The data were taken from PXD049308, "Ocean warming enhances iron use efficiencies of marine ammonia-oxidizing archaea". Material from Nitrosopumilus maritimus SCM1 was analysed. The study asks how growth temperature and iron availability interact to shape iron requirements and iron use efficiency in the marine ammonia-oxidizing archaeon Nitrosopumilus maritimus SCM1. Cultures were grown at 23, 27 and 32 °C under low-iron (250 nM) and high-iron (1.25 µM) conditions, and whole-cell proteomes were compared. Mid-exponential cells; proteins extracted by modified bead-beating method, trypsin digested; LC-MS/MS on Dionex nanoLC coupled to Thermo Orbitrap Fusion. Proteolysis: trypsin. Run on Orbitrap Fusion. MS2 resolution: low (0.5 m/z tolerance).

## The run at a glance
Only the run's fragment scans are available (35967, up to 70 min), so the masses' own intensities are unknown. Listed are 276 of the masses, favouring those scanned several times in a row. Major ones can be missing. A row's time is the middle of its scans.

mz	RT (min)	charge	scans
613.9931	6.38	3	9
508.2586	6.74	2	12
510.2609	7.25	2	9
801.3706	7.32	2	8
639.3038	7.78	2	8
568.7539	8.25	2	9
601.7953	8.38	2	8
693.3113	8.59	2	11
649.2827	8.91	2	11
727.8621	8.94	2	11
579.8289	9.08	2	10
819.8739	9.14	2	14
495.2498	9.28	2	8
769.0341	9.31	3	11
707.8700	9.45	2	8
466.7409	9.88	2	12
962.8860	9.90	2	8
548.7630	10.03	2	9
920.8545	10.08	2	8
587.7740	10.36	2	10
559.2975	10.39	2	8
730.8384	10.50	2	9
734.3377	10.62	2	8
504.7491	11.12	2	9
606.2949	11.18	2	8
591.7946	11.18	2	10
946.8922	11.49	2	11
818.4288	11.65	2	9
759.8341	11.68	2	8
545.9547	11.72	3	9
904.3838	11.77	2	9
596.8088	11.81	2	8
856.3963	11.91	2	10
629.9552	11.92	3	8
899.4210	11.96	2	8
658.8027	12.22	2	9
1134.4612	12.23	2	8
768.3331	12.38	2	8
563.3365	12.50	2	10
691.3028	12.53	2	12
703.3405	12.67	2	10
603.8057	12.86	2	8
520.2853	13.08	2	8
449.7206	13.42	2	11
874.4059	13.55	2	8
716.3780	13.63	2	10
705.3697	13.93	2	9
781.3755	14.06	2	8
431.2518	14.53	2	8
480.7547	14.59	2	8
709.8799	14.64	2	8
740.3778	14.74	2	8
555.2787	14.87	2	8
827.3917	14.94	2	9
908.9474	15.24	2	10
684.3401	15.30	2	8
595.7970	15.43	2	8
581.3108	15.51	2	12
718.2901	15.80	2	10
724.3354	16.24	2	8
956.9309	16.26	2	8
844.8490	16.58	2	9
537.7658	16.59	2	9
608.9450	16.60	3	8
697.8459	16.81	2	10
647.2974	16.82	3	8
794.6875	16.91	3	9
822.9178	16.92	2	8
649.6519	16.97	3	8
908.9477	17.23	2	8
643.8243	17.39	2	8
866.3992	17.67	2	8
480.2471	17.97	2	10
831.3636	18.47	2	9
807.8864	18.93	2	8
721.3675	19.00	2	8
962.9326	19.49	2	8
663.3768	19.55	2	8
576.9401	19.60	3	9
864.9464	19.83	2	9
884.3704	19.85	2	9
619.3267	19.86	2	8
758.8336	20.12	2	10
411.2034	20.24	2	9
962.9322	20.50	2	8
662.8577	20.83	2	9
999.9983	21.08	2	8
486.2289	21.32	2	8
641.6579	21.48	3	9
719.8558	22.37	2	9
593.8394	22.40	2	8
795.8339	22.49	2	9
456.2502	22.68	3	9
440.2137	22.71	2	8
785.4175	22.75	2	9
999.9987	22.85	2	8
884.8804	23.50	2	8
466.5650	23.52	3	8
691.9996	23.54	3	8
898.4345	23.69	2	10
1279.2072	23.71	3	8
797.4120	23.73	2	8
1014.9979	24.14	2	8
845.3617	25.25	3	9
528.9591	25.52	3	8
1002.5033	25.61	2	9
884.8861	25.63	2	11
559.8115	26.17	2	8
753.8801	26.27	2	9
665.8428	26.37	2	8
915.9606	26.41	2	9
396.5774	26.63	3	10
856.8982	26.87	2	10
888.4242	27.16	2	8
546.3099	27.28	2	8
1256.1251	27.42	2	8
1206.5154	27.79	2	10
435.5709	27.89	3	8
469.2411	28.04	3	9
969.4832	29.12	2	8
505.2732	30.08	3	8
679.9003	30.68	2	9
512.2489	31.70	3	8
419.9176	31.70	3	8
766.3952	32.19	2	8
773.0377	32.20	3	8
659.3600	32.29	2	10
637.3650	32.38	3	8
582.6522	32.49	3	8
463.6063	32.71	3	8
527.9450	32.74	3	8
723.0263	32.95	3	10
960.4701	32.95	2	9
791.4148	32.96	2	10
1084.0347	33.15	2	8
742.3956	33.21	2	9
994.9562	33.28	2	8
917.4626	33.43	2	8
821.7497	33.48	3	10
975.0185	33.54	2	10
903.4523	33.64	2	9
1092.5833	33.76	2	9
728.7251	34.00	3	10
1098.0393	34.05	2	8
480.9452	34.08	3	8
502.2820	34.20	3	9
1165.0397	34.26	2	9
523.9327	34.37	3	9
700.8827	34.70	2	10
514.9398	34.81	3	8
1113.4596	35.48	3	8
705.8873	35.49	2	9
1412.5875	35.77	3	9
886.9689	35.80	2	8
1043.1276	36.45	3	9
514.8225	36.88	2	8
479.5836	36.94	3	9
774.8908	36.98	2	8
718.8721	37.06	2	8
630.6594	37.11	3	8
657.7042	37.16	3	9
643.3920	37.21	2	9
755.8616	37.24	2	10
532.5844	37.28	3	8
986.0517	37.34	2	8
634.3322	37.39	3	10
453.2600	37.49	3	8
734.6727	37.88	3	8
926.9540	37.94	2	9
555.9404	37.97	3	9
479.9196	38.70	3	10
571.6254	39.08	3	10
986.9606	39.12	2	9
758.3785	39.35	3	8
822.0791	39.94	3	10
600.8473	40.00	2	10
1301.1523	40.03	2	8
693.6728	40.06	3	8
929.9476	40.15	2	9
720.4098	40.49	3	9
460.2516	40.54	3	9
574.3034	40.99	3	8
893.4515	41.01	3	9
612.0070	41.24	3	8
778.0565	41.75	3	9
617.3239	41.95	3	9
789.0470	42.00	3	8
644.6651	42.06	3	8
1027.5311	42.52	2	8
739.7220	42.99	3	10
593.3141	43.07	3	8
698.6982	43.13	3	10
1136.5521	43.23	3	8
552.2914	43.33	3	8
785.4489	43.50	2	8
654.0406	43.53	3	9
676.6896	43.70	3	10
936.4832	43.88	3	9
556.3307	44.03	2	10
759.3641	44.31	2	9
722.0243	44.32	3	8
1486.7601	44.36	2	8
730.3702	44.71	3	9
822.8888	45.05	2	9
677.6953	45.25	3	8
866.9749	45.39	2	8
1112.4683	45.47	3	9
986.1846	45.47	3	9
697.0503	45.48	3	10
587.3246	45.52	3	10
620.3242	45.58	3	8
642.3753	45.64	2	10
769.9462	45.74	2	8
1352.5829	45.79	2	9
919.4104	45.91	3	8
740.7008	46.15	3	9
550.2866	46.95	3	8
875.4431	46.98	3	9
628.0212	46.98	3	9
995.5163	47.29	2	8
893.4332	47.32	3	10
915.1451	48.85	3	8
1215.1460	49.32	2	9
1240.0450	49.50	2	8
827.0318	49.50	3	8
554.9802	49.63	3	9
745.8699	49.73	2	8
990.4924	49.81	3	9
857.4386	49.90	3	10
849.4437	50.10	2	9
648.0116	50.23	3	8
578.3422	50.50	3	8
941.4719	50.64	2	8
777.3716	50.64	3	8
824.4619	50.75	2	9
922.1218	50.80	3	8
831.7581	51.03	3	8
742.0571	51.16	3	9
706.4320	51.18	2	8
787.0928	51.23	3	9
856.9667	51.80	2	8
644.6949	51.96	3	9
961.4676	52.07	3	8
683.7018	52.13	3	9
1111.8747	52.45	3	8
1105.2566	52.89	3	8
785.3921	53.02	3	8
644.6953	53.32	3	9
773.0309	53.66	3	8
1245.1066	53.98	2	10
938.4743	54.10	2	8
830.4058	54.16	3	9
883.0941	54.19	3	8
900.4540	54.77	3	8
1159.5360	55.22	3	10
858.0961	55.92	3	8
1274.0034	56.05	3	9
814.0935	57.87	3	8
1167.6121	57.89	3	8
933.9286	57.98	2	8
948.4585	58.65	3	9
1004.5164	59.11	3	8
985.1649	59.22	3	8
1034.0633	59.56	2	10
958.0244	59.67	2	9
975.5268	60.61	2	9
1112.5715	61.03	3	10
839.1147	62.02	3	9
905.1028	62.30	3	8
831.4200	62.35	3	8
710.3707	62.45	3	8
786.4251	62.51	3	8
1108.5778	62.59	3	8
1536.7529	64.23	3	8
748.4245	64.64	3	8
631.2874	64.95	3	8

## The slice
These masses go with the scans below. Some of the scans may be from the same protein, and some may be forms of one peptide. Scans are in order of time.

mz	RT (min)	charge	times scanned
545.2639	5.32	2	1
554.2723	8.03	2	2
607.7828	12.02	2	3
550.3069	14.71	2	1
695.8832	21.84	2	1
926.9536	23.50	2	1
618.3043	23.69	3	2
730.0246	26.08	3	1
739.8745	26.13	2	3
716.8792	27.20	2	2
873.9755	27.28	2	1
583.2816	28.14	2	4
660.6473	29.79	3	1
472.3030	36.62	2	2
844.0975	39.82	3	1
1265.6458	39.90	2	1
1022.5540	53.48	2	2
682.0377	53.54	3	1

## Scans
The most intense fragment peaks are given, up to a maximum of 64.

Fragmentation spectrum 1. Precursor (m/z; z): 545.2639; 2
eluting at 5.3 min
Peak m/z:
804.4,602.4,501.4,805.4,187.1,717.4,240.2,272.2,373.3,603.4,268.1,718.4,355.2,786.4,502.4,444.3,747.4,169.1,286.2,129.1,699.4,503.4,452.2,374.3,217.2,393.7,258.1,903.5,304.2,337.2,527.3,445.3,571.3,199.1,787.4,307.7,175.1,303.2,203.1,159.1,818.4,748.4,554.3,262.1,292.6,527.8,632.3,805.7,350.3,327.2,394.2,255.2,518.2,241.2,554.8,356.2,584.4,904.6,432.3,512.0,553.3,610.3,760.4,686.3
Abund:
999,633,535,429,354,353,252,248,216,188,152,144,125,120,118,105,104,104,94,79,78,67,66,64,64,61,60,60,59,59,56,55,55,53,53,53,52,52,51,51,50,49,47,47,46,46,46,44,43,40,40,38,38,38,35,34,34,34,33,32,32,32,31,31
Ion assignments: 175.1 [y_1 +R] | 272.2 [y_2 +P] | 444.3 [y_4 +AT] | 501.4 [y_5 +G] | 602.4 [y_6 +T] | 717.4 [y_7 +D] | 804.4 [y_8 +S] | 903.5 [y_9 +V] | 452.2 [y_9 2+] | 187.1 [b_2 +EG] | 286.2 [b_3 +V] | 818.4 [b_9] | 255.2 [y_2-NH3] | 584.4 [y_6-H2O] | 786.4 [y_8-H2O] | 169.1 [b_2-H2O] | 268.1 [b_3-H2O] | 355.2 [b_4-H2O] | 571.3 [b_6-H2O] | 159.1 [a_2] | 258.1 [a_3] | 373.3 [y_3 or b_4] | 502.4 [y_5 13C] | 603.4 [y_6 13C] | 718.4 [y_7 13C] | 805.4 [y_8 13C] | 904.6 [y_9 13C]
Top hit: EGVSDTGATPR
Estimated confidence: 0.99

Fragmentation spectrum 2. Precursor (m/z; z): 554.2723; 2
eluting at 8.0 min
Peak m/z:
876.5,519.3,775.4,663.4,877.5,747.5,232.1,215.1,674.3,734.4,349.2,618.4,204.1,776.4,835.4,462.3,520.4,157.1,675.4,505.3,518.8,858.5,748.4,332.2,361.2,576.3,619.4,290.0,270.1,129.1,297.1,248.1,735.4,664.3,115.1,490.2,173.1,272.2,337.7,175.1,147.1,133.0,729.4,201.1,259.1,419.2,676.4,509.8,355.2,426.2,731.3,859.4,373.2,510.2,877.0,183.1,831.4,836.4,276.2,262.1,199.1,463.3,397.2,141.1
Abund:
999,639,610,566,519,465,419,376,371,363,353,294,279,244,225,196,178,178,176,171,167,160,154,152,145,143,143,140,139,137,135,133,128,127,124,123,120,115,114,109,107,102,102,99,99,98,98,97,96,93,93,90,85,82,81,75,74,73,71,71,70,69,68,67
Ion assignments: 147.1 [y_1 +K] | 248.1 [y_2 +T] | 349.2 [y_3 +T] | 519.3 [y_5 +GI] | 618.4 [y_6 +V] | 747.5 [y_7 +E] | 876.5 [y_8 +E] | 518.8 [y_9 2+ +C(+57.02)] | 232.1 [b_2 +AC(+57.02)] | 361.2 [b_3 +E] | 490.2 [b_4 +E] | 129.1 [y_1-H2O] | 332.2 [y_3-NH3] | 858.5 [y_8-H2O] | 204.1 [a_2] | 462.3 [y_4 or a_4] | 520.4 [y_5 13C] | 619.4 [y_6 13C] | 748.4 [y_7 13C] | 859.4 [y_8-H2O 13C]
Top hit: AC(+57.02)EEVGITTK
Estimated confidence: 0.99

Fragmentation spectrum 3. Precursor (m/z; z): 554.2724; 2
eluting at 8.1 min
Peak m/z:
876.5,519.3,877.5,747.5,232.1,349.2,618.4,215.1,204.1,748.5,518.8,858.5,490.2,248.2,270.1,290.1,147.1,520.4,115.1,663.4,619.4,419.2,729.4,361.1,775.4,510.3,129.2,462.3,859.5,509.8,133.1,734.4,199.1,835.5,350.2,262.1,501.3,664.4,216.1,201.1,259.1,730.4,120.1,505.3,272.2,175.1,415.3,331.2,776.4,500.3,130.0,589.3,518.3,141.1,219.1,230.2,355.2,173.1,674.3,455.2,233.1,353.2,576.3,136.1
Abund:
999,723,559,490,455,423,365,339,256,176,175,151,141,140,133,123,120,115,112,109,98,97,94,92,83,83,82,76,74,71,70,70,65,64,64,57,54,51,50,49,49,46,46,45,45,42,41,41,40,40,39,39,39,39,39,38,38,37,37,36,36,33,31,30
The same precursor as scan 2 and at about the same time. Recurring here: that scan's y_1, y_2, y_3, y_5, y_6, y_7, y_8 and y_9 2+.
Ion assignments: 147.1 [y_1 +K] | 248.2 [y_2 +T] | 349.2 [y_3 +T] | 462.3 [y_4 +I] | 519.3 [y_5 +G] | 618.4 [y_6 +V] | 747.5 [y_7 +E] | 876.5 [y_8 +E] | 518.8 [y_9 2+ +C(+57.02)] | 232.1 [b_2 +AC(+57.02)] | 361.1 [b_3 +E] | 490.2 [b_4 +E] | 589.3 [b_5 +V] | 129.2 [y_1-H2O] | 230.2 [y_2-H2O] | 331.2 [y_3-H2O] | 501.3 [y_5-H2O] | 729.4 [y_7-H2O] | 858.5 [y_8-H2O] | 204.1 [a_2] | 350.2 [y_3 13C] | 520.4 [y_5 13C] | 619.4 [y_6 13C] | 748.5 [y_7 13C] | 877.5 [y_8 13C]
Top hit: AC(+57.02)EEVGITTK
Estimated confidence: 0.99

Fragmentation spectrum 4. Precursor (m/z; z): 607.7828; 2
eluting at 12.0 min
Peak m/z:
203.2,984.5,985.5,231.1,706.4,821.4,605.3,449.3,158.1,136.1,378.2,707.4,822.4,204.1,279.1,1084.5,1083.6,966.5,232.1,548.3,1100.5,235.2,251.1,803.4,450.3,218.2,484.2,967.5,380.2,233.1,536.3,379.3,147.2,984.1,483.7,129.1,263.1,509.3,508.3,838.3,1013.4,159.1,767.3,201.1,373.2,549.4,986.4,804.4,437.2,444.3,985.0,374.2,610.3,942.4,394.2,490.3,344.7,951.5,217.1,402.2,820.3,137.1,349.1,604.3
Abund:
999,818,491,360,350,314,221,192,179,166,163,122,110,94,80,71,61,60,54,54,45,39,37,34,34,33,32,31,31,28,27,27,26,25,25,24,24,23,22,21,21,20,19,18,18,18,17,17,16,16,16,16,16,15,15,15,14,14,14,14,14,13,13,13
Ion assignments: 147.2 [y_1 +K] | 218.2 [y_2 +A] | 378.2 [y_3 +C(+57.02)] | 449.3 [y_4 +A] | 548.3 [y_5 +V] | 605.3 [y_6 +G] | 706.4 [y_7 +T] | 821.4 [y_8 +D] | 984.5 [y_9 +Y] | 1083.6 [y_10 +V] | 231.1 [b_2 +MV] | 509.3 [b_4 +YD] | 610.3 [b_5 +T] | 129.1 [y_1-H2O] | 803.4 [y_8-H2O] | 966.5 [y_9-H2O] | 483.7 [y_9-H2O 2+] | 203.2 [a_2] | 136.1 [Imm-Y] | 379.3 [y_3 13C] | 450.3 [y_4 13C] | 549.4 [y_5 13C] | 707.4 [y_7 13C] | 822.4 [y_8 13C]
Top hit: MVYDTGVAC(+57.02)AK
Estimated confidence: 0.99

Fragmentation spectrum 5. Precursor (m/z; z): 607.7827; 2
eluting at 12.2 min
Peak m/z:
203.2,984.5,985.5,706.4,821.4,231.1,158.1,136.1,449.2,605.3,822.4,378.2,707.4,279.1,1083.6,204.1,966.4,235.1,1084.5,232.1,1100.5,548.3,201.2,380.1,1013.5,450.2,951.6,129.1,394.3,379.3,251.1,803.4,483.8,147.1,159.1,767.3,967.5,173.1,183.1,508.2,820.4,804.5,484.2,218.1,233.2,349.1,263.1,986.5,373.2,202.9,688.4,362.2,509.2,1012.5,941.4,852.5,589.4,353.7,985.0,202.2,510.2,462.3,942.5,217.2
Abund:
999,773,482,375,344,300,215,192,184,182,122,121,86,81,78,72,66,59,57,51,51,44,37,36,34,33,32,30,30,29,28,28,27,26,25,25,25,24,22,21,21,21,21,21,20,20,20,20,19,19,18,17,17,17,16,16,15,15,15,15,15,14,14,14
The same precursor as scan 4 and at about the same time. The peaks in common include that scan's y_3, y_4, y_5, y_6, y_7, y_8, y_9 and y_10.
Ion assignments: 147.1 [y_1 +K] | 218.1 [y_2 +A] | 378.2 [y_3 +C(+57.02)] | 449.2 [y_4 +A] | 548.3 [y_5 +V] | 605.3 [y_6 +G] | 706.4 [y_7 +T] | 821.4 [y_8 +D] | 984.5 [y_9 +Y] | 1083.6 [y_10 +V] | 231.1 [b_2 +MV] | 394.3 [b_3 +Y] | 129.1 [y_1-H2O] | 201.2 [y_2-NH3] | 688.4 [y_7-H2O] | 803.4 [y_8-H2O] | 966.4 [y_9-H2O] | 483.8 [y_9-H2O 2+] | 820.4 [b_8-NH3] | 203.2 [a_2] | 136.1 [Imm-Y] | 379.3 [y_3 13C] | 450.2 [y_4 13C] | 707.4 [y_7 13C] | 822.4 [y_8 13C] | 1084.5 [y_10 13C]
Top hit: MVYDTGVAC(+57.02)AK
Estimated confidence: 0.99

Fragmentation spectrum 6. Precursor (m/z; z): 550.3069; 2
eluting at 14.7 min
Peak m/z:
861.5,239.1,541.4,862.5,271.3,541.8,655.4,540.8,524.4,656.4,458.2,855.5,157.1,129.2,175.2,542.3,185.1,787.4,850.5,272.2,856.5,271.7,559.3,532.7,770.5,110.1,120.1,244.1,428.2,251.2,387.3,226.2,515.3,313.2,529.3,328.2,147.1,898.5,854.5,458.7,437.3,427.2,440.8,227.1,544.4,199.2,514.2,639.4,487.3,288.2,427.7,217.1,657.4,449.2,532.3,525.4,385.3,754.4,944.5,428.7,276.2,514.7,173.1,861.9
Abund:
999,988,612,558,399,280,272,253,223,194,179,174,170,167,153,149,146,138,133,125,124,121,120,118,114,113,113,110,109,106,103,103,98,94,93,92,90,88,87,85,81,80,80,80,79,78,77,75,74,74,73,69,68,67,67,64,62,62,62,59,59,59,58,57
Ion assignments: 175.2 [y_1 +R] | 272.2 [y_2 +P] | 428.2 [y_3 +R] | 271.3 [y_4 2+ +I] | 656.4 [y_5 +D] | 787.4 [y_6 +M] | 458.2 [y_7 2+ +Q] | 514.7 [y_8 2+ +L] | 185.1 [b_2 +AL] | 313.2 [b_3 +Q] | 559.3 [b_5 +MD] | 639.4 [y_5-NH3] | 385.3 [y_6-H2O 2+] | 898.5 [y_7-NH3] | 449.2 [y_7-H2O 2+] | 427.2 [b_4-NH3] | 655.4 [b_6-NH3] | 157.1 [y_1-H2O or a_2] | 657.4 [y_5 13C]
Top hit: ALQMDIRPR
Estimated confidence: 0.99

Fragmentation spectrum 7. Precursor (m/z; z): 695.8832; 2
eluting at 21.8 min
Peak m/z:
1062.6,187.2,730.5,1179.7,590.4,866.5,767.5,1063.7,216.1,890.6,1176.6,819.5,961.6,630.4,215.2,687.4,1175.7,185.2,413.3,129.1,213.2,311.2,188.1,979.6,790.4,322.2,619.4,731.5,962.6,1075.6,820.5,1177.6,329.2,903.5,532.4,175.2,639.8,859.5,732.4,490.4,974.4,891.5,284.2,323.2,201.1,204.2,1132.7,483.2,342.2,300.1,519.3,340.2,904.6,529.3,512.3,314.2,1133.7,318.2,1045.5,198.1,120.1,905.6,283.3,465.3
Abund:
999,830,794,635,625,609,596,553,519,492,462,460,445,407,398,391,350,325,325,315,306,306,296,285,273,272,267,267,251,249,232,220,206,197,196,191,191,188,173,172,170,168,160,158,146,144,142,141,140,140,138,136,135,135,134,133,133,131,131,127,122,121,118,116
Ion assignments: 204.2 [y_2 +GK] | 532.4 [y_5 +SQI] | 619.4 [y_6 +S] | 819.5 [y_8 +SL] | 890.6 [y_9 +A] | 961.6 [y_10 +A] | 1062.6 [y_11 +T] | 1175.7 [y_12 +I] | 216.1 [b_2 +NT] | 329.2 [b_3 +I] | 859.5 [b_9] | 129.1 [y_1-H2O] | 187.2 [y_2-NH3] | 198.1 [b_2-H2O] | 311.2 [b_3-H2O] | 413.3 [b_4-NH3] | 483.2 [b_5-H2O] | 820.5 [y_8 13C] | 891.5 [y_9 13C] | 962.6 [y_10 13C] | 1063.7 [y_11 13C]
Top hit: NTITAASLSSQIGK
Estimated confidence: 0.99

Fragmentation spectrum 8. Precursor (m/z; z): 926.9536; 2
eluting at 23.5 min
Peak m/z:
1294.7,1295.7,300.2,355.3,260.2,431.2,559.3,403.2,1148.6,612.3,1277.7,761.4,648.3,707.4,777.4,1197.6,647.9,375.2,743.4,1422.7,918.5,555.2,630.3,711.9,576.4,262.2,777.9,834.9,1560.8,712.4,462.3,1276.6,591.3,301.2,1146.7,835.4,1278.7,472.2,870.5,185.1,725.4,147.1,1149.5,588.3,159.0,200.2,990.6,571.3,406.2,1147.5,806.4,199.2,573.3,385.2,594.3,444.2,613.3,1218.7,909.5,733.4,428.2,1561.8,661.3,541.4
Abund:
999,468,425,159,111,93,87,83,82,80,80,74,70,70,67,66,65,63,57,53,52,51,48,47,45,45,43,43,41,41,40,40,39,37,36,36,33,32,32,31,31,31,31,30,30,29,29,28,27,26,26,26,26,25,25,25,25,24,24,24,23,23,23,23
Ion assignments: 147.1 [y_1 +K] | 262.2 [y_2 +D] | 375.2 [y_3 +L] | 462.3 [y_4 +S] | 576.4 [y_5 +N] | 707.4 [y_6 +M] | 806.4 [y_7 +V] | 1197.6 [y_11] | 1294.7 [y_12 +P] | 647.9 [y_12 2+] | 1422.7 [y_13 +K] | 711.9 [y_13 2+] | 834.9 [y_15 2+ +DM] | 870.5 [y_16 2+ +A] | 185.1 [b_2 +IA] | 300.2 [b_3 +D] | 431.2 [b_4 +M] | 559.3 [b_5 +K] | 1146.7 [b_11] | 1277.7 [b_12 +M] | 444.2 [y_4-H2O] | 1276.6 [y_12-H2O] | 541.4 [b_5-H2O] | 403.2 [a_4] | 1147.5 [b_11 13C] | 1278.7 [b_12 13C] | 1295.7 [y_12 13C]
Top hit: IADMKPGGNYVMNSLDK
Estimated confidence: 0.99

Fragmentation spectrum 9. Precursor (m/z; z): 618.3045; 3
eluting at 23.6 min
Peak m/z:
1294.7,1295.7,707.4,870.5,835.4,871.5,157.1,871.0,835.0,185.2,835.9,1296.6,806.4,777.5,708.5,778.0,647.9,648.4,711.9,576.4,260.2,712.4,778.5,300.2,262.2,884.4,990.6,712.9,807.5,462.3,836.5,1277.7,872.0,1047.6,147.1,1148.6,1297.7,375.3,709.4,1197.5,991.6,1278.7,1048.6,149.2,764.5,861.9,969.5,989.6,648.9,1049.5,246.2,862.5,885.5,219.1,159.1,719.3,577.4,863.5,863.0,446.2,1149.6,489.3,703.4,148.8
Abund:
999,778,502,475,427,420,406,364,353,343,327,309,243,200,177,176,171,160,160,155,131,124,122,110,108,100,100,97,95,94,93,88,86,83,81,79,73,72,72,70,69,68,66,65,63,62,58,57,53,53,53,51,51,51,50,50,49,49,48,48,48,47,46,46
Same neutral mass as scan 8, in a different charge state and at about the same time. Recurring here: that scan's y_6, y_7, y_11, y_12, y_12 2+, y_13 2+, y_15 2+ and y_16 2+.
Ion assignments: 147.1 [y_1 +K] | 262.2 [y_2 +D] | 375.3 [y_3 +L] | 462.3 [y_4 +S] | 576.4 [y_5 +N] | 707.4 [y_6 +M] | 806.4 [y_7 +V] | 969.5 [y_8 +Y] | 1197.5 [y_11 +GGN] | 1294.7 [y_12 +P] | 647.9 [y_12 2+] | 711.9 [y_13 2+ +K] | 777.5 [y_14 2+ +M] | 835.0 [y_15 2+ +D] | 870.5 [y_16 2+ +A] | 185.2 [b_2 +IA] | 300.2 [b_3 +D] | 884.4 [b_9] | 1047.6 [b_10 +Y] | 1277.7 [b_12 +VM] | 157.1 [a_2] | 577.4 [y_5 13C] | 708.5 [y_6 13C] | 807.5 [y_7 13C] | 885.5 [b_9 13C] | 1048.6 [b_10 13C] | 1278.7 [b_12 13C] | 1295.7 [y_12 13C]
Top hit: IADMKPGGNYVMNSLDK
Estimated confidence: 0.99

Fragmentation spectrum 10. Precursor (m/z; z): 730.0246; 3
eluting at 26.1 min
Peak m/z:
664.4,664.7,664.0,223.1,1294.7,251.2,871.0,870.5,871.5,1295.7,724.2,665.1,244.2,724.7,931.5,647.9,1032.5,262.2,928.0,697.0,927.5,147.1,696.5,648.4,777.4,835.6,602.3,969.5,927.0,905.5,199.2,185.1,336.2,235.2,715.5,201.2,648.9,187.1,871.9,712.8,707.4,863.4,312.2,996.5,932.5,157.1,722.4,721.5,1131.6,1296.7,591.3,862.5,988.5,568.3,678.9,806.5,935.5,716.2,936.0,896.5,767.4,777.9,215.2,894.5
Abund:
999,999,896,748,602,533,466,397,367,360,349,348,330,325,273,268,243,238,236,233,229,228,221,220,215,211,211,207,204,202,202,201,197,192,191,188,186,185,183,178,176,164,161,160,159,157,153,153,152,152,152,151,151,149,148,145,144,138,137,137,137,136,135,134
Relative to scan 8, the neutral mass is about 335.16 Da heavier. Shared peaks include scan 8's y_1, y_2, y_6, y_7, y_12, y_12 2+ and y_16 2+. Moved by the same mass: scan 8's b_5 to 894.5 (b_8 here).
Ion assignments: 147.1 [y_1 +K] | 262.2 [y_2 +D] | 707.4 [y_6] | 806.5 [y_7 +V] | 969.5 [y_8 +Y] | 1294.7 [y_12] | 647.9 [y_12 2+] | 777.4 [y_14 2+ +MK] | 870.5 [y_16 2+ +AD] | 927.0 [y_17 2+ +I] | 664.4 [y_18 3+ +H] | 696.5 [y_19 3+ +P] | 199.2 [b_2 +TP] | 336.2 [b_3 +H] | 894.5 [b_8] | 244.2 [y_2-H2O] | 724.2 [parent-H2O 3+] | 1295.7 [y_12 13C]
Top hit: TPHIADMKPGGNYVMNSLDK
Estimated confidence: 0.99

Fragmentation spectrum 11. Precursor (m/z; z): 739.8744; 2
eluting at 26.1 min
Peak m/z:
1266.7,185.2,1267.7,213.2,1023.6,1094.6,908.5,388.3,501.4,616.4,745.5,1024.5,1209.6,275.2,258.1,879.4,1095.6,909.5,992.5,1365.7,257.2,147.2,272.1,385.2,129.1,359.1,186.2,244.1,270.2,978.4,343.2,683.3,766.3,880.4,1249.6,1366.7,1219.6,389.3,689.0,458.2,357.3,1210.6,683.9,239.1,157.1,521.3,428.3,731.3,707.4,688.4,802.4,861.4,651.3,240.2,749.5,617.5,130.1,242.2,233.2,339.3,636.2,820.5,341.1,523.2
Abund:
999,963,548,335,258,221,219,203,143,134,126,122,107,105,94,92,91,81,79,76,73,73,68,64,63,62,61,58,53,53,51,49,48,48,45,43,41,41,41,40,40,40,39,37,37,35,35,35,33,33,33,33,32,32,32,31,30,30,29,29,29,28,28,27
Ion assignments: 147.2 [y_1 +K] | 275.2 [y_2 +Q] | 388.3 [y_3 +I] | 501.4 [y_4 +I] | 616.4 [y_5 +D] | 745.5 [y_6 +E] | 908.5 [y_7 +Y] | 1023.6 [y_8 +D] | 1094.6 [y_9 +A] | 1209.6 [y_10 +D] | 1266.7 [y_11 +G] | 1365.7 [y_12 +V] | 683.3 [y_12 2+] | 213.2 [b_2 +LV] | 270.2 [b_3 +G] | 385.2 [b_4 +D] | 978.4 [b_9] | 129.1 [y_1-H2O] | 257.2 [y_2-H2O] | 258.1 [y_2-NH3] | 1249.6 [y_11-NH3] | 185.2 [a_2] | 242.2 [a_3] | 357.3 [a_4] | 428.3 [a_5] | 389.3 [y_3 13C] | 617.5 [y_5 13C] | 909.5 [y_7 13C] | 1024.5 [y_8 13C] | 1095.6 [y_9 13C] | 1210.6 [y_10 13C] | 1267.7 [y_11 13C] | 1366.7 [y_12 13C]
Top hit: LVGDADYEDIIQK
Estimated confidence: 0.99

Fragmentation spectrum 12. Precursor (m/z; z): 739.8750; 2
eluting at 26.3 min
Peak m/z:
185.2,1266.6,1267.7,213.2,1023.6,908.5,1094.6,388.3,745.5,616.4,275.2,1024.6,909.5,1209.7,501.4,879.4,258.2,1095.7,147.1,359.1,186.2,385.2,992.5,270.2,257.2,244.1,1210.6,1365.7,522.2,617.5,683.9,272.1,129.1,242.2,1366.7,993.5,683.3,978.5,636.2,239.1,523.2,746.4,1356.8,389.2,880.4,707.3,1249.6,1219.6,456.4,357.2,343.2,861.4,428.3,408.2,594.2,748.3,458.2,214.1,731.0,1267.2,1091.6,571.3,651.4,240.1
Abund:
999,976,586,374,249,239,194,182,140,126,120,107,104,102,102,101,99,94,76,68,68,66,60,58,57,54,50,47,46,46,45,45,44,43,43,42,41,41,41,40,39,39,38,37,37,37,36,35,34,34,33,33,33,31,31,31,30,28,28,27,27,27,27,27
Same precursor as scan 11 and at about the same time. The peaks in common include scan 11's y_6, y_7, y_8, y_9, y_10, y_11, y_12 and y_12 2+.
Ion assignments: 147.1 [y_1 +K] | 275.2 [y_2 +Q] | 388.3 [y_3 +I] | 501.4 [y_4 +I] | 616.4 [y_5 +D] | 745.5 [y_6 +E] | 908.5 [y_7 +Y] | 1023.6 [y_8 +D] | 1094.6 [y_9 +A] | 1209.7 [y_10 +D] | 1266.6 [y_11 +G] | 1365.7 [y_12 +V] | 683.3 [y_12 2+] | 213.2 [b_2 +LV] | 270.2 [b_3 +G] | 385.2 [b_4 +D] | 456.4 [b_5 +A] | 571.3 [b_6 +D] | 978.5 [b_9 +YED] | 1091.6 [b_10 +I] | 129.1 [y_1-H2O] | 257.2 [y_2-H2O] | 258.2 [y_2-NH3] | 1249.6 [y_11-NH3] | 185.2 [a_2] | 242.2 [a_3] | 357.2 [a_4] | 428.3 [a_5] | 731.0 [parent-H2O 2+] | 389.2 [y_3 13C] | 617.5 [y_5 13C] | 746.4 [y_6 13C] | 909.5 [y_7 13C] | 1024.6 [y_8 13C] | 1095.7 [y_9 13C] | 1210.6 [y_10 13C] | 1366.7 [y_12 13C]
Top hit: LVGDADYEDIIQK
Estimated confidence: 0.99

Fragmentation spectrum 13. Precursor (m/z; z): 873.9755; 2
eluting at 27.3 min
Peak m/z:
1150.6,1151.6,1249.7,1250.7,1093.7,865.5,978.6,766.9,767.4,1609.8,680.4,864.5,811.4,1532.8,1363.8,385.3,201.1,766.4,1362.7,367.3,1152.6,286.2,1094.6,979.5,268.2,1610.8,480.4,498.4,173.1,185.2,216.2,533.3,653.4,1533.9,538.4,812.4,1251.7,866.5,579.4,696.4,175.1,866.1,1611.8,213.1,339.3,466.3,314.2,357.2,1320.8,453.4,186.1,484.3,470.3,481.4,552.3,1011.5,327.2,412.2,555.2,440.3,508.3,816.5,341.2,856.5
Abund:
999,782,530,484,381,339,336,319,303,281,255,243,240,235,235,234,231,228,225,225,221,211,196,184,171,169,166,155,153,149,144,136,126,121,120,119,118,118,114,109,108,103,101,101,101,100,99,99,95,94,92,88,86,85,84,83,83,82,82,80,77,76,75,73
Ion assignments: 175.1 [y_1 +R] | 538.4 [y_4 +TYV] | 696.4 [y_6 +SA] | 767.4 [y_7 +A] | 864.5 [y_8 +P] | 978.6 [y_9 +N] | 1093.7 [y_10 +D] | 1150.6 [y_11 +G] | 1249.7 [y_12 +V] | 1362.7 [y_13 +L] | 185.2 [b_2 +LA] | 286.2 [b_3 +T] | 385.3 [b_4 +V] | 498.4 [b_5 +L] | 268.2 [b_3-H2O] | 367.3 [b_4-H2O] | 480.4 [b_5-H2O] | 579.4 [b_6-H2O] | 357.2 [a_4] | 470.3 [a_5] | 979.5 [y_9 13C] | 1094.6 [y_10 13C] | 1151.6 [y_11 13C] | 1250.7 [y_12 13C] | 1363.8 [y_13 13C]
Top hit: LATVLVGDNPASATYVR
Estimated confidence: 0.99

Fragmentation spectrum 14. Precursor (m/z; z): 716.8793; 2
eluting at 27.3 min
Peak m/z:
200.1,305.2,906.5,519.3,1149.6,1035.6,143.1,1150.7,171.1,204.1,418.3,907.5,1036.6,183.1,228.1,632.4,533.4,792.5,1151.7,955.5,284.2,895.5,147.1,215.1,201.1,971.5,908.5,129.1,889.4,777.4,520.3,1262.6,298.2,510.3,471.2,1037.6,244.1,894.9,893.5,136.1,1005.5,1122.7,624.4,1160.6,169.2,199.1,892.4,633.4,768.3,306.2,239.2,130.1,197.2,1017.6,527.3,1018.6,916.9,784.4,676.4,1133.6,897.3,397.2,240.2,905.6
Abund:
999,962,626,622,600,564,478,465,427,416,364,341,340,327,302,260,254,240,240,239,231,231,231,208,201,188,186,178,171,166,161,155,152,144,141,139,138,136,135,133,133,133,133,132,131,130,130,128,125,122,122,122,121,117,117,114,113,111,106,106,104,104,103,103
Ion assignments: 147.1 [y_1 +K] | 204.1 [y_2 +G] | 305.2 [y_3 +T] | 418.3 [y_4 +I] | 519.3 [y_5 +T] | 632.4 [y_6 +I] | 792.5 [y_7 +C(+57.02)] | 906.5 [y_8 +N] | 1035.6 [y_9 +E] | 1149.6 [y_10 +N] | 1262.6 [y_11 +L] | 171.1 [b_2 +GL] | 284.2 [b_3 +L] | 527.3 [b_5 +NE] | 129.1 [y_1-H2O] | 889.4 [y_8-NH3] | 1017.6 [y_9-H2O] | 510.3 [b_5-NH3] | 624.4 [b_6-NH3] | 784.4 [b_7-NH3] | 897.3 [b_8-NH3] | 143.1 [a_2] | 520.3 [y_5 13C] | 633.4 [y_6 13C] | 907.5 [y_8 13C] | 1036.6 [y_9 13C] | 1150.7 [y_10 13C]
Top hit: GLLNENC(+57.02)ITITGK
Estimated confidence: 0.99

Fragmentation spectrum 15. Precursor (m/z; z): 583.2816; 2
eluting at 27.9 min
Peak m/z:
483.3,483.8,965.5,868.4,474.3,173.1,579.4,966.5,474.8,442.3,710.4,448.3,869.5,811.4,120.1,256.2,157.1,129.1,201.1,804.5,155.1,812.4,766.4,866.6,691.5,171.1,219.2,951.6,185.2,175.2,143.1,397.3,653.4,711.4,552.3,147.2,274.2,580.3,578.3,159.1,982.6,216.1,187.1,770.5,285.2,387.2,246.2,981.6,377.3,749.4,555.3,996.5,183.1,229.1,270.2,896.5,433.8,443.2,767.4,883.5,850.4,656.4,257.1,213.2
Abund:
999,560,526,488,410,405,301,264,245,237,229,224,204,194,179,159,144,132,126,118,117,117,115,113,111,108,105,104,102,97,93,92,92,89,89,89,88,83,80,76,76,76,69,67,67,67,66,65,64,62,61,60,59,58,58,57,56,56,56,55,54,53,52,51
Ion assignments: 175.2 [y_1 +R] | 246.2 [y_2 +A] | 377.3 [y_3 +M] | 448.3 [y_4 +A] | 579.4 [y_5 +M] | 710.4 [y_6 +M] | 811.4 [y_7 +T] | 868.4 [y_8 +G] | 965.5 [y_9 +P] | 483.3 [y_9 2+] | 201.1 [b_2 +SL] | 157.1 [y_1-H2O] | 229.1 [y_2-NH3] | 397.3 [y_7-H2O 2+] | 850.4 [y_8-H2O] | 474.3 [y_9-H2O 2+] | 183.1 [b_2-H2O] | 173.1 [a_2] | 270.2 [a_3] | 580.3 [y_5 13C] | 711.4 [y_6 13C] | 812.4 [y_7 13C] | 869.5 [y_8 13C] | 966.5 [y_9 13C]
Top hit: SLPGTMMAMAR
Estimated confidence: 0.99

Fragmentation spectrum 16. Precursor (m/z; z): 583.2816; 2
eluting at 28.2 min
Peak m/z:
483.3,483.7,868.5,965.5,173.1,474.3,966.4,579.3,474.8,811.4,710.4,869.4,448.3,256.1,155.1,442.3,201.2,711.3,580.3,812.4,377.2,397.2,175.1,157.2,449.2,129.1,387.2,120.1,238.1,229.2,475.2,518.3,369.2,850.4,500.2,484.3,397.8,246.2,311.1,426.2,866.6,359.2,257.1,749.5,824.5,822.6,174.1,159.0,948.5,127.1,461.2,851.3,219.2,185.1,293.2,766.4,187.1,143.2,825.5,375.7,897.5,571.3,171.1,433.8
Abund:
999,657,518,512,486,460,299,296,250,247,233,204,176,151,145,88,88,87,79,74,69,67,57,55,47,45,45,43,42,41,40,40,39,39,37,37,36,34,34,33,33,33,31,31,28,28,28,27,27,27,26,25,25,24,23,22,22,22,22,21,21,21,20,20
Same precursor as scan 15 and at about the same time. The peaks in common include that scan's y_3, y_4, y_5, y_6, y_7, y_8, y_9 and y_9 2+.
Ion assignments: 175.1 [y_1 +R] | 246.2 [y_2 +A] | 377.2 [y_3 +M] | 448.3 [y_4 +A] | 579.3 [y_5 +M] | 710.4 [y_6 +M] | 811.4 [y_7 +T] | 868.5 [y_8 +G] | 965.5 [y_9 +P] | 483.3 [y_9 2+] | 201.2 [b_2 +SL] | 157.2 [y_1-H2O] | 229.2 [y_2-NH3] | 850.4 [y_8-H2O] | 948.5 [y_9-NH3] | 474.3 [y_9-H2O 2+] | 173.1 [a_2] | 449.2 [y_4 13C] | 580.3 [y_5 13C] | 711.3 [y_6 13C] | 812.4 [y_7 13C] | 869.4 [y_8 13C] | 966.4 [y_9 13C]
Top hit: SLPGTMMAMAR
Estimated confidence: 0.99

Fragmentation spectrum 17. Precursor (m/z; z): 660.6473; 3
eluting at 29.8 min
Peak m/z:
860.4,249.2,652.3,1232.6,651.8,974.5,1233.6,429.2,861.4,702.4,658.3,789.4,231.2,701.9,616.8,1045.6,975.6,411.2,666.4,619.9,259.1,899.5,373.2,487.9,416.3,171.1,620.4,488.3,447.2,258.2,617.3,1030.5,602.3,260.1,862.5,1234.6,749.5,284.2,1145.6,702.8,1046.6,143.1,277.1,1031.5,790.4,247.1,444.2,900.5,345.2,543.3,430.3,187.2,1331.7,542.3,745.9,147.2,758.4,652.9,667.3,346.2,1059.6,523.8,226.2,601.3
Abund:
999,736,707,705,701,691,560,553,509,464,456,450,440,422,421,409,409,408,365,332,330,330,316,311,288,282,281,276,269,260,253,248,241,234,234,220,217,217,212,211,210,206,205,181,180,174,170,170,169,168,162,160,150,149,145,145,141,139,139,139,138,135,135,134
Ion assignments: 147.2 [y_1 +K] | 601.3 [y_5] | 658.3 [y_6 +G] | 789.4 [y_7 +M] | 860.4 [y_8 +A] | 1030.5 [y_10 +GI] | 1145.6 [y_11 +D] | 1232.6 [y_12 +S] | 616.8 [y_12 2+] | 1331.7 [y_13 +V] | 666.4 [y_13 2+] | 701.9 [y_14 2+ +A] | 758.4 [y_15 2+ +I] | 277.1 [b_2 +EF] | 259.1 [b_2-H2O] | 249.2 [a_2] | 447.2 [b_4-H2O or y_4-NH3] | 790.4 [y_7 13C] | 861.4 [y_8 13C] | 1031.5 [y_10 13C] | 1233.6 [y_12 13C]
Top hit: EFSTIAVSDGIAMGHEGMK
Estimated confidence: 0.99

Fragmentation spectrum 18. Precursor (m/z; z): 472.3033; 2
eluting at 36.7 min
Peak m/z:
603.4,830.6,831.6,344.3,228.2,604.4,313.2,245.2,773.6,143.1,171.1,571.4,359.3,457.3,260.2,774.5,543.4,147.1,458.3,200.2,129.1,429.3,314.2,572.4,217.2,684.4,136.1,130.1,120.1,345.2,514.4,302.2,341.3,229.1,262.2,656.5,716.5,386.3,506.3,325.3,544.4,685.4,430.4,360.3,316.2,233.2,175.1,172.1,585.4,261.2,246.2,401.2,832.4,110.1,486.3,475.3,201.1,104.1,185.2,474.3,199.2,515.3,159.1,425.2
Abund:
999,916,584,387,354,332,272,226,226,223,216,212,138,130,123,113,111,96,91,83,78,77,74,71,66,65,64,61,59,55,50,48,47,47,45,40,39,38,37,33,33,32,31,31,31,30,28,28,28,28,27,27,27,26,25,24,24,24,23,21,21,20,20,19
Ion assignments: 147.1 [y_1 +K] | 260.2 [y_2 +L] | 359.3 [y_3 +V] | 506.3 [y_4 +F] | 603.4 [y_5 +P] | 302.2 [y_5 2+] | 716.5 [y_6 +I] | 773.6 [y_7 +G] | 830.6 [y_8 +G] | 171.1 [b_2 +IG] | 228.2 [b_3 +G] | 684.4 [b_7] | 129.1 [y_1-H2O] | 143.1 [a_2] | 200.2 [a_3] | 313.2 [a_4] | 120.1 [Imm-F] | 360.3 [y_3 13C] | 604.4 [y_5 13C] | 685.4 [b_7 13C] | 774.5 [y_7 13C] | 831.6 [y_8 13C]
Top hit: IGGIPFVLK
Estimated confidence: 0.99

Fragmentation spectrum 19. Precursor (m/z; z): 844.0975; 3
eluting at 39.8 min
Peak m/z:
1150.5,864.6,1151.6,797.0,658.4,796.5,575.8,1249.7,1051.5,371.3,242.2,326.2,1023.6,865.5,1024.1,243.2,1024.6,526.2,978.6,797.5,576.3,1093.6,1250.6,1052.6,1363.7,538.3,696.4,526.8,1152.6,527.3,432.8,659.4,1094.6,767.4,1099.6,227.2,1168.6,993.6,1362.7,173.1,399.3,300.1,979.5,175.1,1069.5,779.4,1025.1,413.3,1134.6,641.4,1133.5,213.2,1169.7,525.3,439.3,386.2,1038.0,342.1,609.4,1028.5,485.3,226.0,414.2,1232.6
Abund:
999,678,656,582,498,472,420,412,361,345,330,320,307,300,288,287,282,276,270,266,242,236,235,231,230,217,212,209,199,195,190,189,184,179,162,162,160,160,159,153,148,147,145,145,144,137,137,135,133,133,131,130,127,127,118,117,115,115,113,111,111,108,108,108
Against scan 13, this peptide measures about 783.33 Da heavier. Shared peaks include scan 13's y_4, y_6, y_8, y_9, y_10, y_11, y_12 and y_13. Shifted by that mass: that scan's b_3 to 1069.5 (b_10 here), b_4 to 1168.6 (b_11 here).
Ion assignments: 175.1 [y_1 +R] | 538.3 [y_4 +TYV] | 609.4 [y_5 +A] | 696.4 [y_6 +S] | 864.6 [y_8 +PA] | 432.8 [y_8 2+] | 978.6 [y_9 +N] | 1093.6 [y_10 +D] | 1150.5 [y_11 +G] | 575.8 [y_11 2+] | 1249.7 [y_12 +V] | 1362.7 [y_13 +L] | 300.1 [b_3 +NQG] | 413.3 [b_4 +I] | 1069.5 [b_10] | 1168.6 [b_11 +V] | 641.4 [b_12 2+ +L] | 1133.5 [y_11-NH3] | 993.6 [y_19-H2O 2+] | 1051.5 [b_10-H2O] | 1363.7 [b_13-NH3] | 767.4 [y_7 or b_7-NH3] | 865.5 [y_8 13C] | 979.5 [y_9 13C] | 1094.6 [y_10 13C] | 1151.6 [y_11 13C] | 1169.7 [b_11 13C] | 1250.6 [y_12 13C]
Top hit: NQGINPC(+57.02)LATVLVGDNPASATYVR
Estimated confidence: 0.99

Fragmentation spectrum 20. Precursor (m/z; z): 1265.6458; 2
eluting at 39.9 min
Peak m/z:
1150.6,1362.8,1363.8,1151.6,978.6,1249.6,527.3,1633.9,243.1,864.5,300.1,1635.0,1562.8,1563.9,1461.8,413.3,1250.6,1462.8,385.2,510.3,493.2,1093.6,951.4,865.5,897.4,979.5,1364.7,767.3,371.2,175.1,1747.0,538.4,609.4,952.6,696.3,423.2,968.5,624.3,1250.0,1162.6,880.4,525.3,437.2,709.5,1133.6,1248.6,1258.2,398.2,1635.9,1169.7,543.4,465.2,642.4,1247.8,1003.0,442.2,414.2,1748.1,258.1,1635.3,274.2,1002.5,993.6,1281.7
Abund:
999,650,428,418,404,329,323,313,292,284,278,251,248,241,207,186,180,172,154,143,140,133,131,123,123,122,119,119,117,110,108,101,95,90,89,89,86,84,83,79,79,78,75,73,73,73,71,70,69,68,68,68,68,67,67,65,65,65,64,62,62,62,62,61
Same neutral mass as scan 19, at another charge and at about the same time. Recurring here: scan 19's y_5, y_6, y_8, y_9, y_10, y_11, y_12 and y_13.
Ion assignments: 175.1 [y_1 +R] | 274.2 [y_2 +V] | 437.2 [y_3 +Y] | 538.4 [y_4 +T] | 609.4 [y_5 +A] | 696.3 [y_6 +S] | 864.5 [y_8 +PA] | 978.6 [y_9 +N] | 1093.6 [y_10 +D] | 1150.6 [y_11 +G] | 1249.6 [y_12 +V] | 1362.8 [y_13 +L] | 1461.8 [y_14 +V] | 1562.8 [y_15 +T] | 1633.9 [y_16 +A] | 1747.0 [y_17 +L] | 1002.5 [y_19 2+ +PC(+57.02)] | 243.1 [b_2 +NQ] | 300.1 [b_3 +G] | 413.3 [b_4 +I] | 527.3 [b_5 +N] | 624.3 [b_6 +P] | 897.4 [b_8 +C(+57.02)L] | 968.5 [b_9 +A] | 1281.7 [b_12 +TVL] | 1133.6 [y_11-NH3] | 993.6 [y_19-H2O 2+] | 510.3 [b_5-NH3] | 767.3 [b_7-NH3] | 880.4 [b_8-NH3] | 951.4 [b_9-NH3] | 385.2 [a_4] | 414.2 [b_4 13C] | 865.5 [y_8 13C] | 952.6 [b_9-NH3 13C] | 979.5 [y_9 13C] | 1151.6 [y_11 13C] | 1363.8 [y_13 13C] | 1462.8 [y_14 13C] | 1563.9 [y_15 13C] | 1635.0 [y_16 13C] | 1748.1 [y_17 13C]
Top hit: NQGINPC(+57.02)LATVLVGDNPASATYVR
Estimated confidence: 0.99

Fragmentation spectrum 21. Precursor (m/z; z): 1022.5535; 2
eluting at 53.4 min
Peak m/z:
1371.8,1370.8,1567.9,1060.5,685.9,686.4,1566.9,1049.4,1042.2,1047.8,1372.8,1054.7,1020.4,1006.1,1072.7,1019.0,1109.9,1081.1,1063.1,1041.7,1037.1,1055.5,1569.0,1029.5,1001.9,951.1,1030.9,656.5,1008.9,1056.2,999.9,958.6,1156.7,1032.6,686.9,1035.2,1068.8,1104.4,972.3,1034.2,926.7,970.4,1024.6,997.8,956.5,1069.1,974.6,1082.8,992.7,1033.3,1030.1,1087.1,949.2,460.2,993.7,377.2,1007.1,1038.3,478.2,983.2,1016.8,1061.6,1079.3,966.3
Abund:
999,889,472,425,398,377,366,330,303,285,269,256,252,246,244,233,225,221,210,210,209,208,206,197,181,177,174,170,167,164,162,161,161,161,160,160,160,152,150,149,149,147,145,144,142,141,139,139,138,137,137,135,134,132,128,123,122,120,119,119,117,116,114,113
Ion assignments: 1060.5 [y_10] | 1370.8 [y_14] | 685.9 [y_14 2+] | 1566.9 [y_16 +PV] | 377.2 [b_4] | 478.2 [b_5 +T] | 1041.7 [b_12] | 460.2 [b_5-H2O] | 656.5 [b_7-H2O or y_6-H2O] | 1061.6 [y_10 13C]
Top hit: ASFATPVPGGVGPMTVAMLLK
Estimated confidence: 0.90

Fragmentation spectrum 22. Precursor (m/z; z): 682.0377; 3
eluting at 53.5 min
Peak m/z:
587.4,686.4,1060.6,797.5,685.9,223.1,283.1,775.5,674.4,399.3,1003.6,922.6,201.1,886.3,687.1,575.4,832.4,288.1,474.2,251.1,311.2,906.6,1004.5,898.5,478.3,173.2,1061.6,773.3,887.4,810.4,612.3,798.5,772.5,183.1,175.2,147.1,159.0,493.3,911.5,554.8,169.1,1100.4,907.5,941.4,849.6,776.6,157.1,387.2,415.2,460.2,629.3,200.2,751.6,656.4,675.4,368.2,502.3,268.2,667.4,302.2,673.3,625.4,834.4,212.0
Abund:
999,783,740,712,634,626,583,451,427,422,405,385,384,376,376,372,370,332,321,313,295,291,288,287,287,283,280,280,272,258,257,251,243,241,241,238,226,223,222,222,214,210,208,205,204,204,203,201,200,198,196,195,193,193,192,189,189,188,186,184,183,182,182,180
Ion assignments: 147.1 [y_1 +K] | 674.4 [y_6] | 775.5 [y_7 +T] | 906.6 [y_8 +M] | 1003.6 [y_9 +P] | 1060.6 [y_10 +G] | 834.4 [y_17 2+] | 159.0 [b_2 +AS] | 478.3 [b_5 +FAT] | 460.2 [b_5-H2O] | 810.4 [b_9-H2O] | 575.4 [y_5 or b_6] | 656.4 [b_7-H2O or y_6-H2O] | 685.9 [y_14 2+ or b_15 2+] | 675.4 [y_6 13C] | 776.6 [y_7 13C] | 907.5 [y_8 13C] | 1004.5 [y_9 13C] | 1061.6 [y_10 13C]
Top hit: ASFATPVPGGVGPMTVAMLLK
Estimated confidence: 0.99

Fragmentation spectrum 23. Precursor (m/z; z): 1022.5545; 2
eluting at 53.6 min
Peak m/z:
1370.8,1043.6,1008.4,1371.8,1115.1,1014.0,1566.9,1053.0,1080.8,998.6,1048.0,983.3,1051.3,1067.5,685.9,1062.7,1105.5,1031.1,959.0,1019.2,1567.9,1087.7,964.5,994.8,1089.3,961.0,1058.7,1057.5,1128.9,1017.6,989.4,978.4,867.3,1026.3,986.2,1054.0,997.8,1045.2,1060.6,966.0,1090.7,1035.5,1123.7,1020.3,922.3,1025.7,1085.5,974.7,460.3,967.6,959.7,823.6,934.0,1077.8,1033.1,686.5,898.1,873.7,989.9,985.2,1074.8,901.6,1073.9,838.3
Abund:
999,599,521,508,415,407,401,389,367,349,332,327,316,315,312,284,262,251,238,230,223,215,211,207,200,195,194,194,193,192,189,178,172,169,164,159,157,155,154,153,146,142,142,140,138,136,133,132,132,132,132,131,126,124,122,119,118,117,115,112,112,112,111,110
The same precursor as scan 21 and at about the same time. The peaks in common include scan 21's y_10, y_14, y_14 2+ and y_16.
Ion assignments: 1060.6 [y_10] | 1370.8 [y_14] | 685.9 [y_14 2+] | 1566.9 [y_16 +PV] | 460.3 [b_5-H2O] | 1014.0 [parent-H2O 2+] | 1371.8 [y_14 13C] | 1567.9 [y_16 13C]
Top hit: ASFATPVPGGVGPMTVAMLLK
Estimated confidence: 0.60

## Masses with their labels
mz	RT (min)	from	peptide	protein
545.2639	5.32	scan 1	EGVSDTGATPR	ilvD
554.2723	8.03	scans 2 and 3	AC(+57.02)EEVGITTK	folD
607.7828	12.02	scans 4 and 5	MVYDTGVAC(+57.02)AK	ilvD
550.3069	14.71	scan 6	ALQMDIRPR	ilvD
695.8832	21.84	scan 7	NTITAASLSSQIGK	folD
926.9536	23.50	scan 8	IADMKPGGNYVMNSLDK	ilvD
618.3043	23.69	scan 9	IADMKPGGNYVMNSLDK	ilvD
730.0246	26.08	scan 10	TPHIADMKPGGNYVMNSLDK	ilvD
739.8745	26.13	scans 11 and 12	LVGDADYEDIIQK	folD
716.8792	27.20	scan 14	GLLNENC(+57.02)ITITGK	ilvD
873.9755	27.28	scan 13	LATVLVGDNPASATYVR	folD
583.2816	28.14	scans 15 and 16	SLPGTMMAMAR	ilvD
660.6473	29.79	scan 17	EFSTIAVSDGIAMGHEGMK	ilvD
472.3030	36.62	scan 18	IGGIPFVLK	ilvD
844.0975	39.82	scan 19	NQGINPC(+57.02)LATVLVGDNPASATYVR	folD
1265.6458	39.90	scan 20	NQGINPC(+57.02)LATVLVGDNPASATYVR	folD
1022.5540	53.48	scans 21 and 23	ASFATPVPGGVGPMTVAMLLK	folD
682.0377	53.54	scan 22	ASFATPVPGGVGPMTVAMLLK	folD

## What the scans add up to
- Scans 1, 4, 5, 6, 8, 9, 10, 14, 15, 16, 17 and 18: 9 peptides of Dihydroxy-acid dehydratase (ilvD, A9A271). These scans cover residues 62-91, 125-135, 230-249, 300-328 and 334-346 of its 558 residues.
- Scans 2, 3, 7, 11, 12, 13, 19, 20, 21 and 22: 6 peptides of Bifunctional protein FolD (folD, A9A4N5). These scans cover residues 28-51, 56-65 and 240-287 of its 287 residues. Scan 23 may belong here too.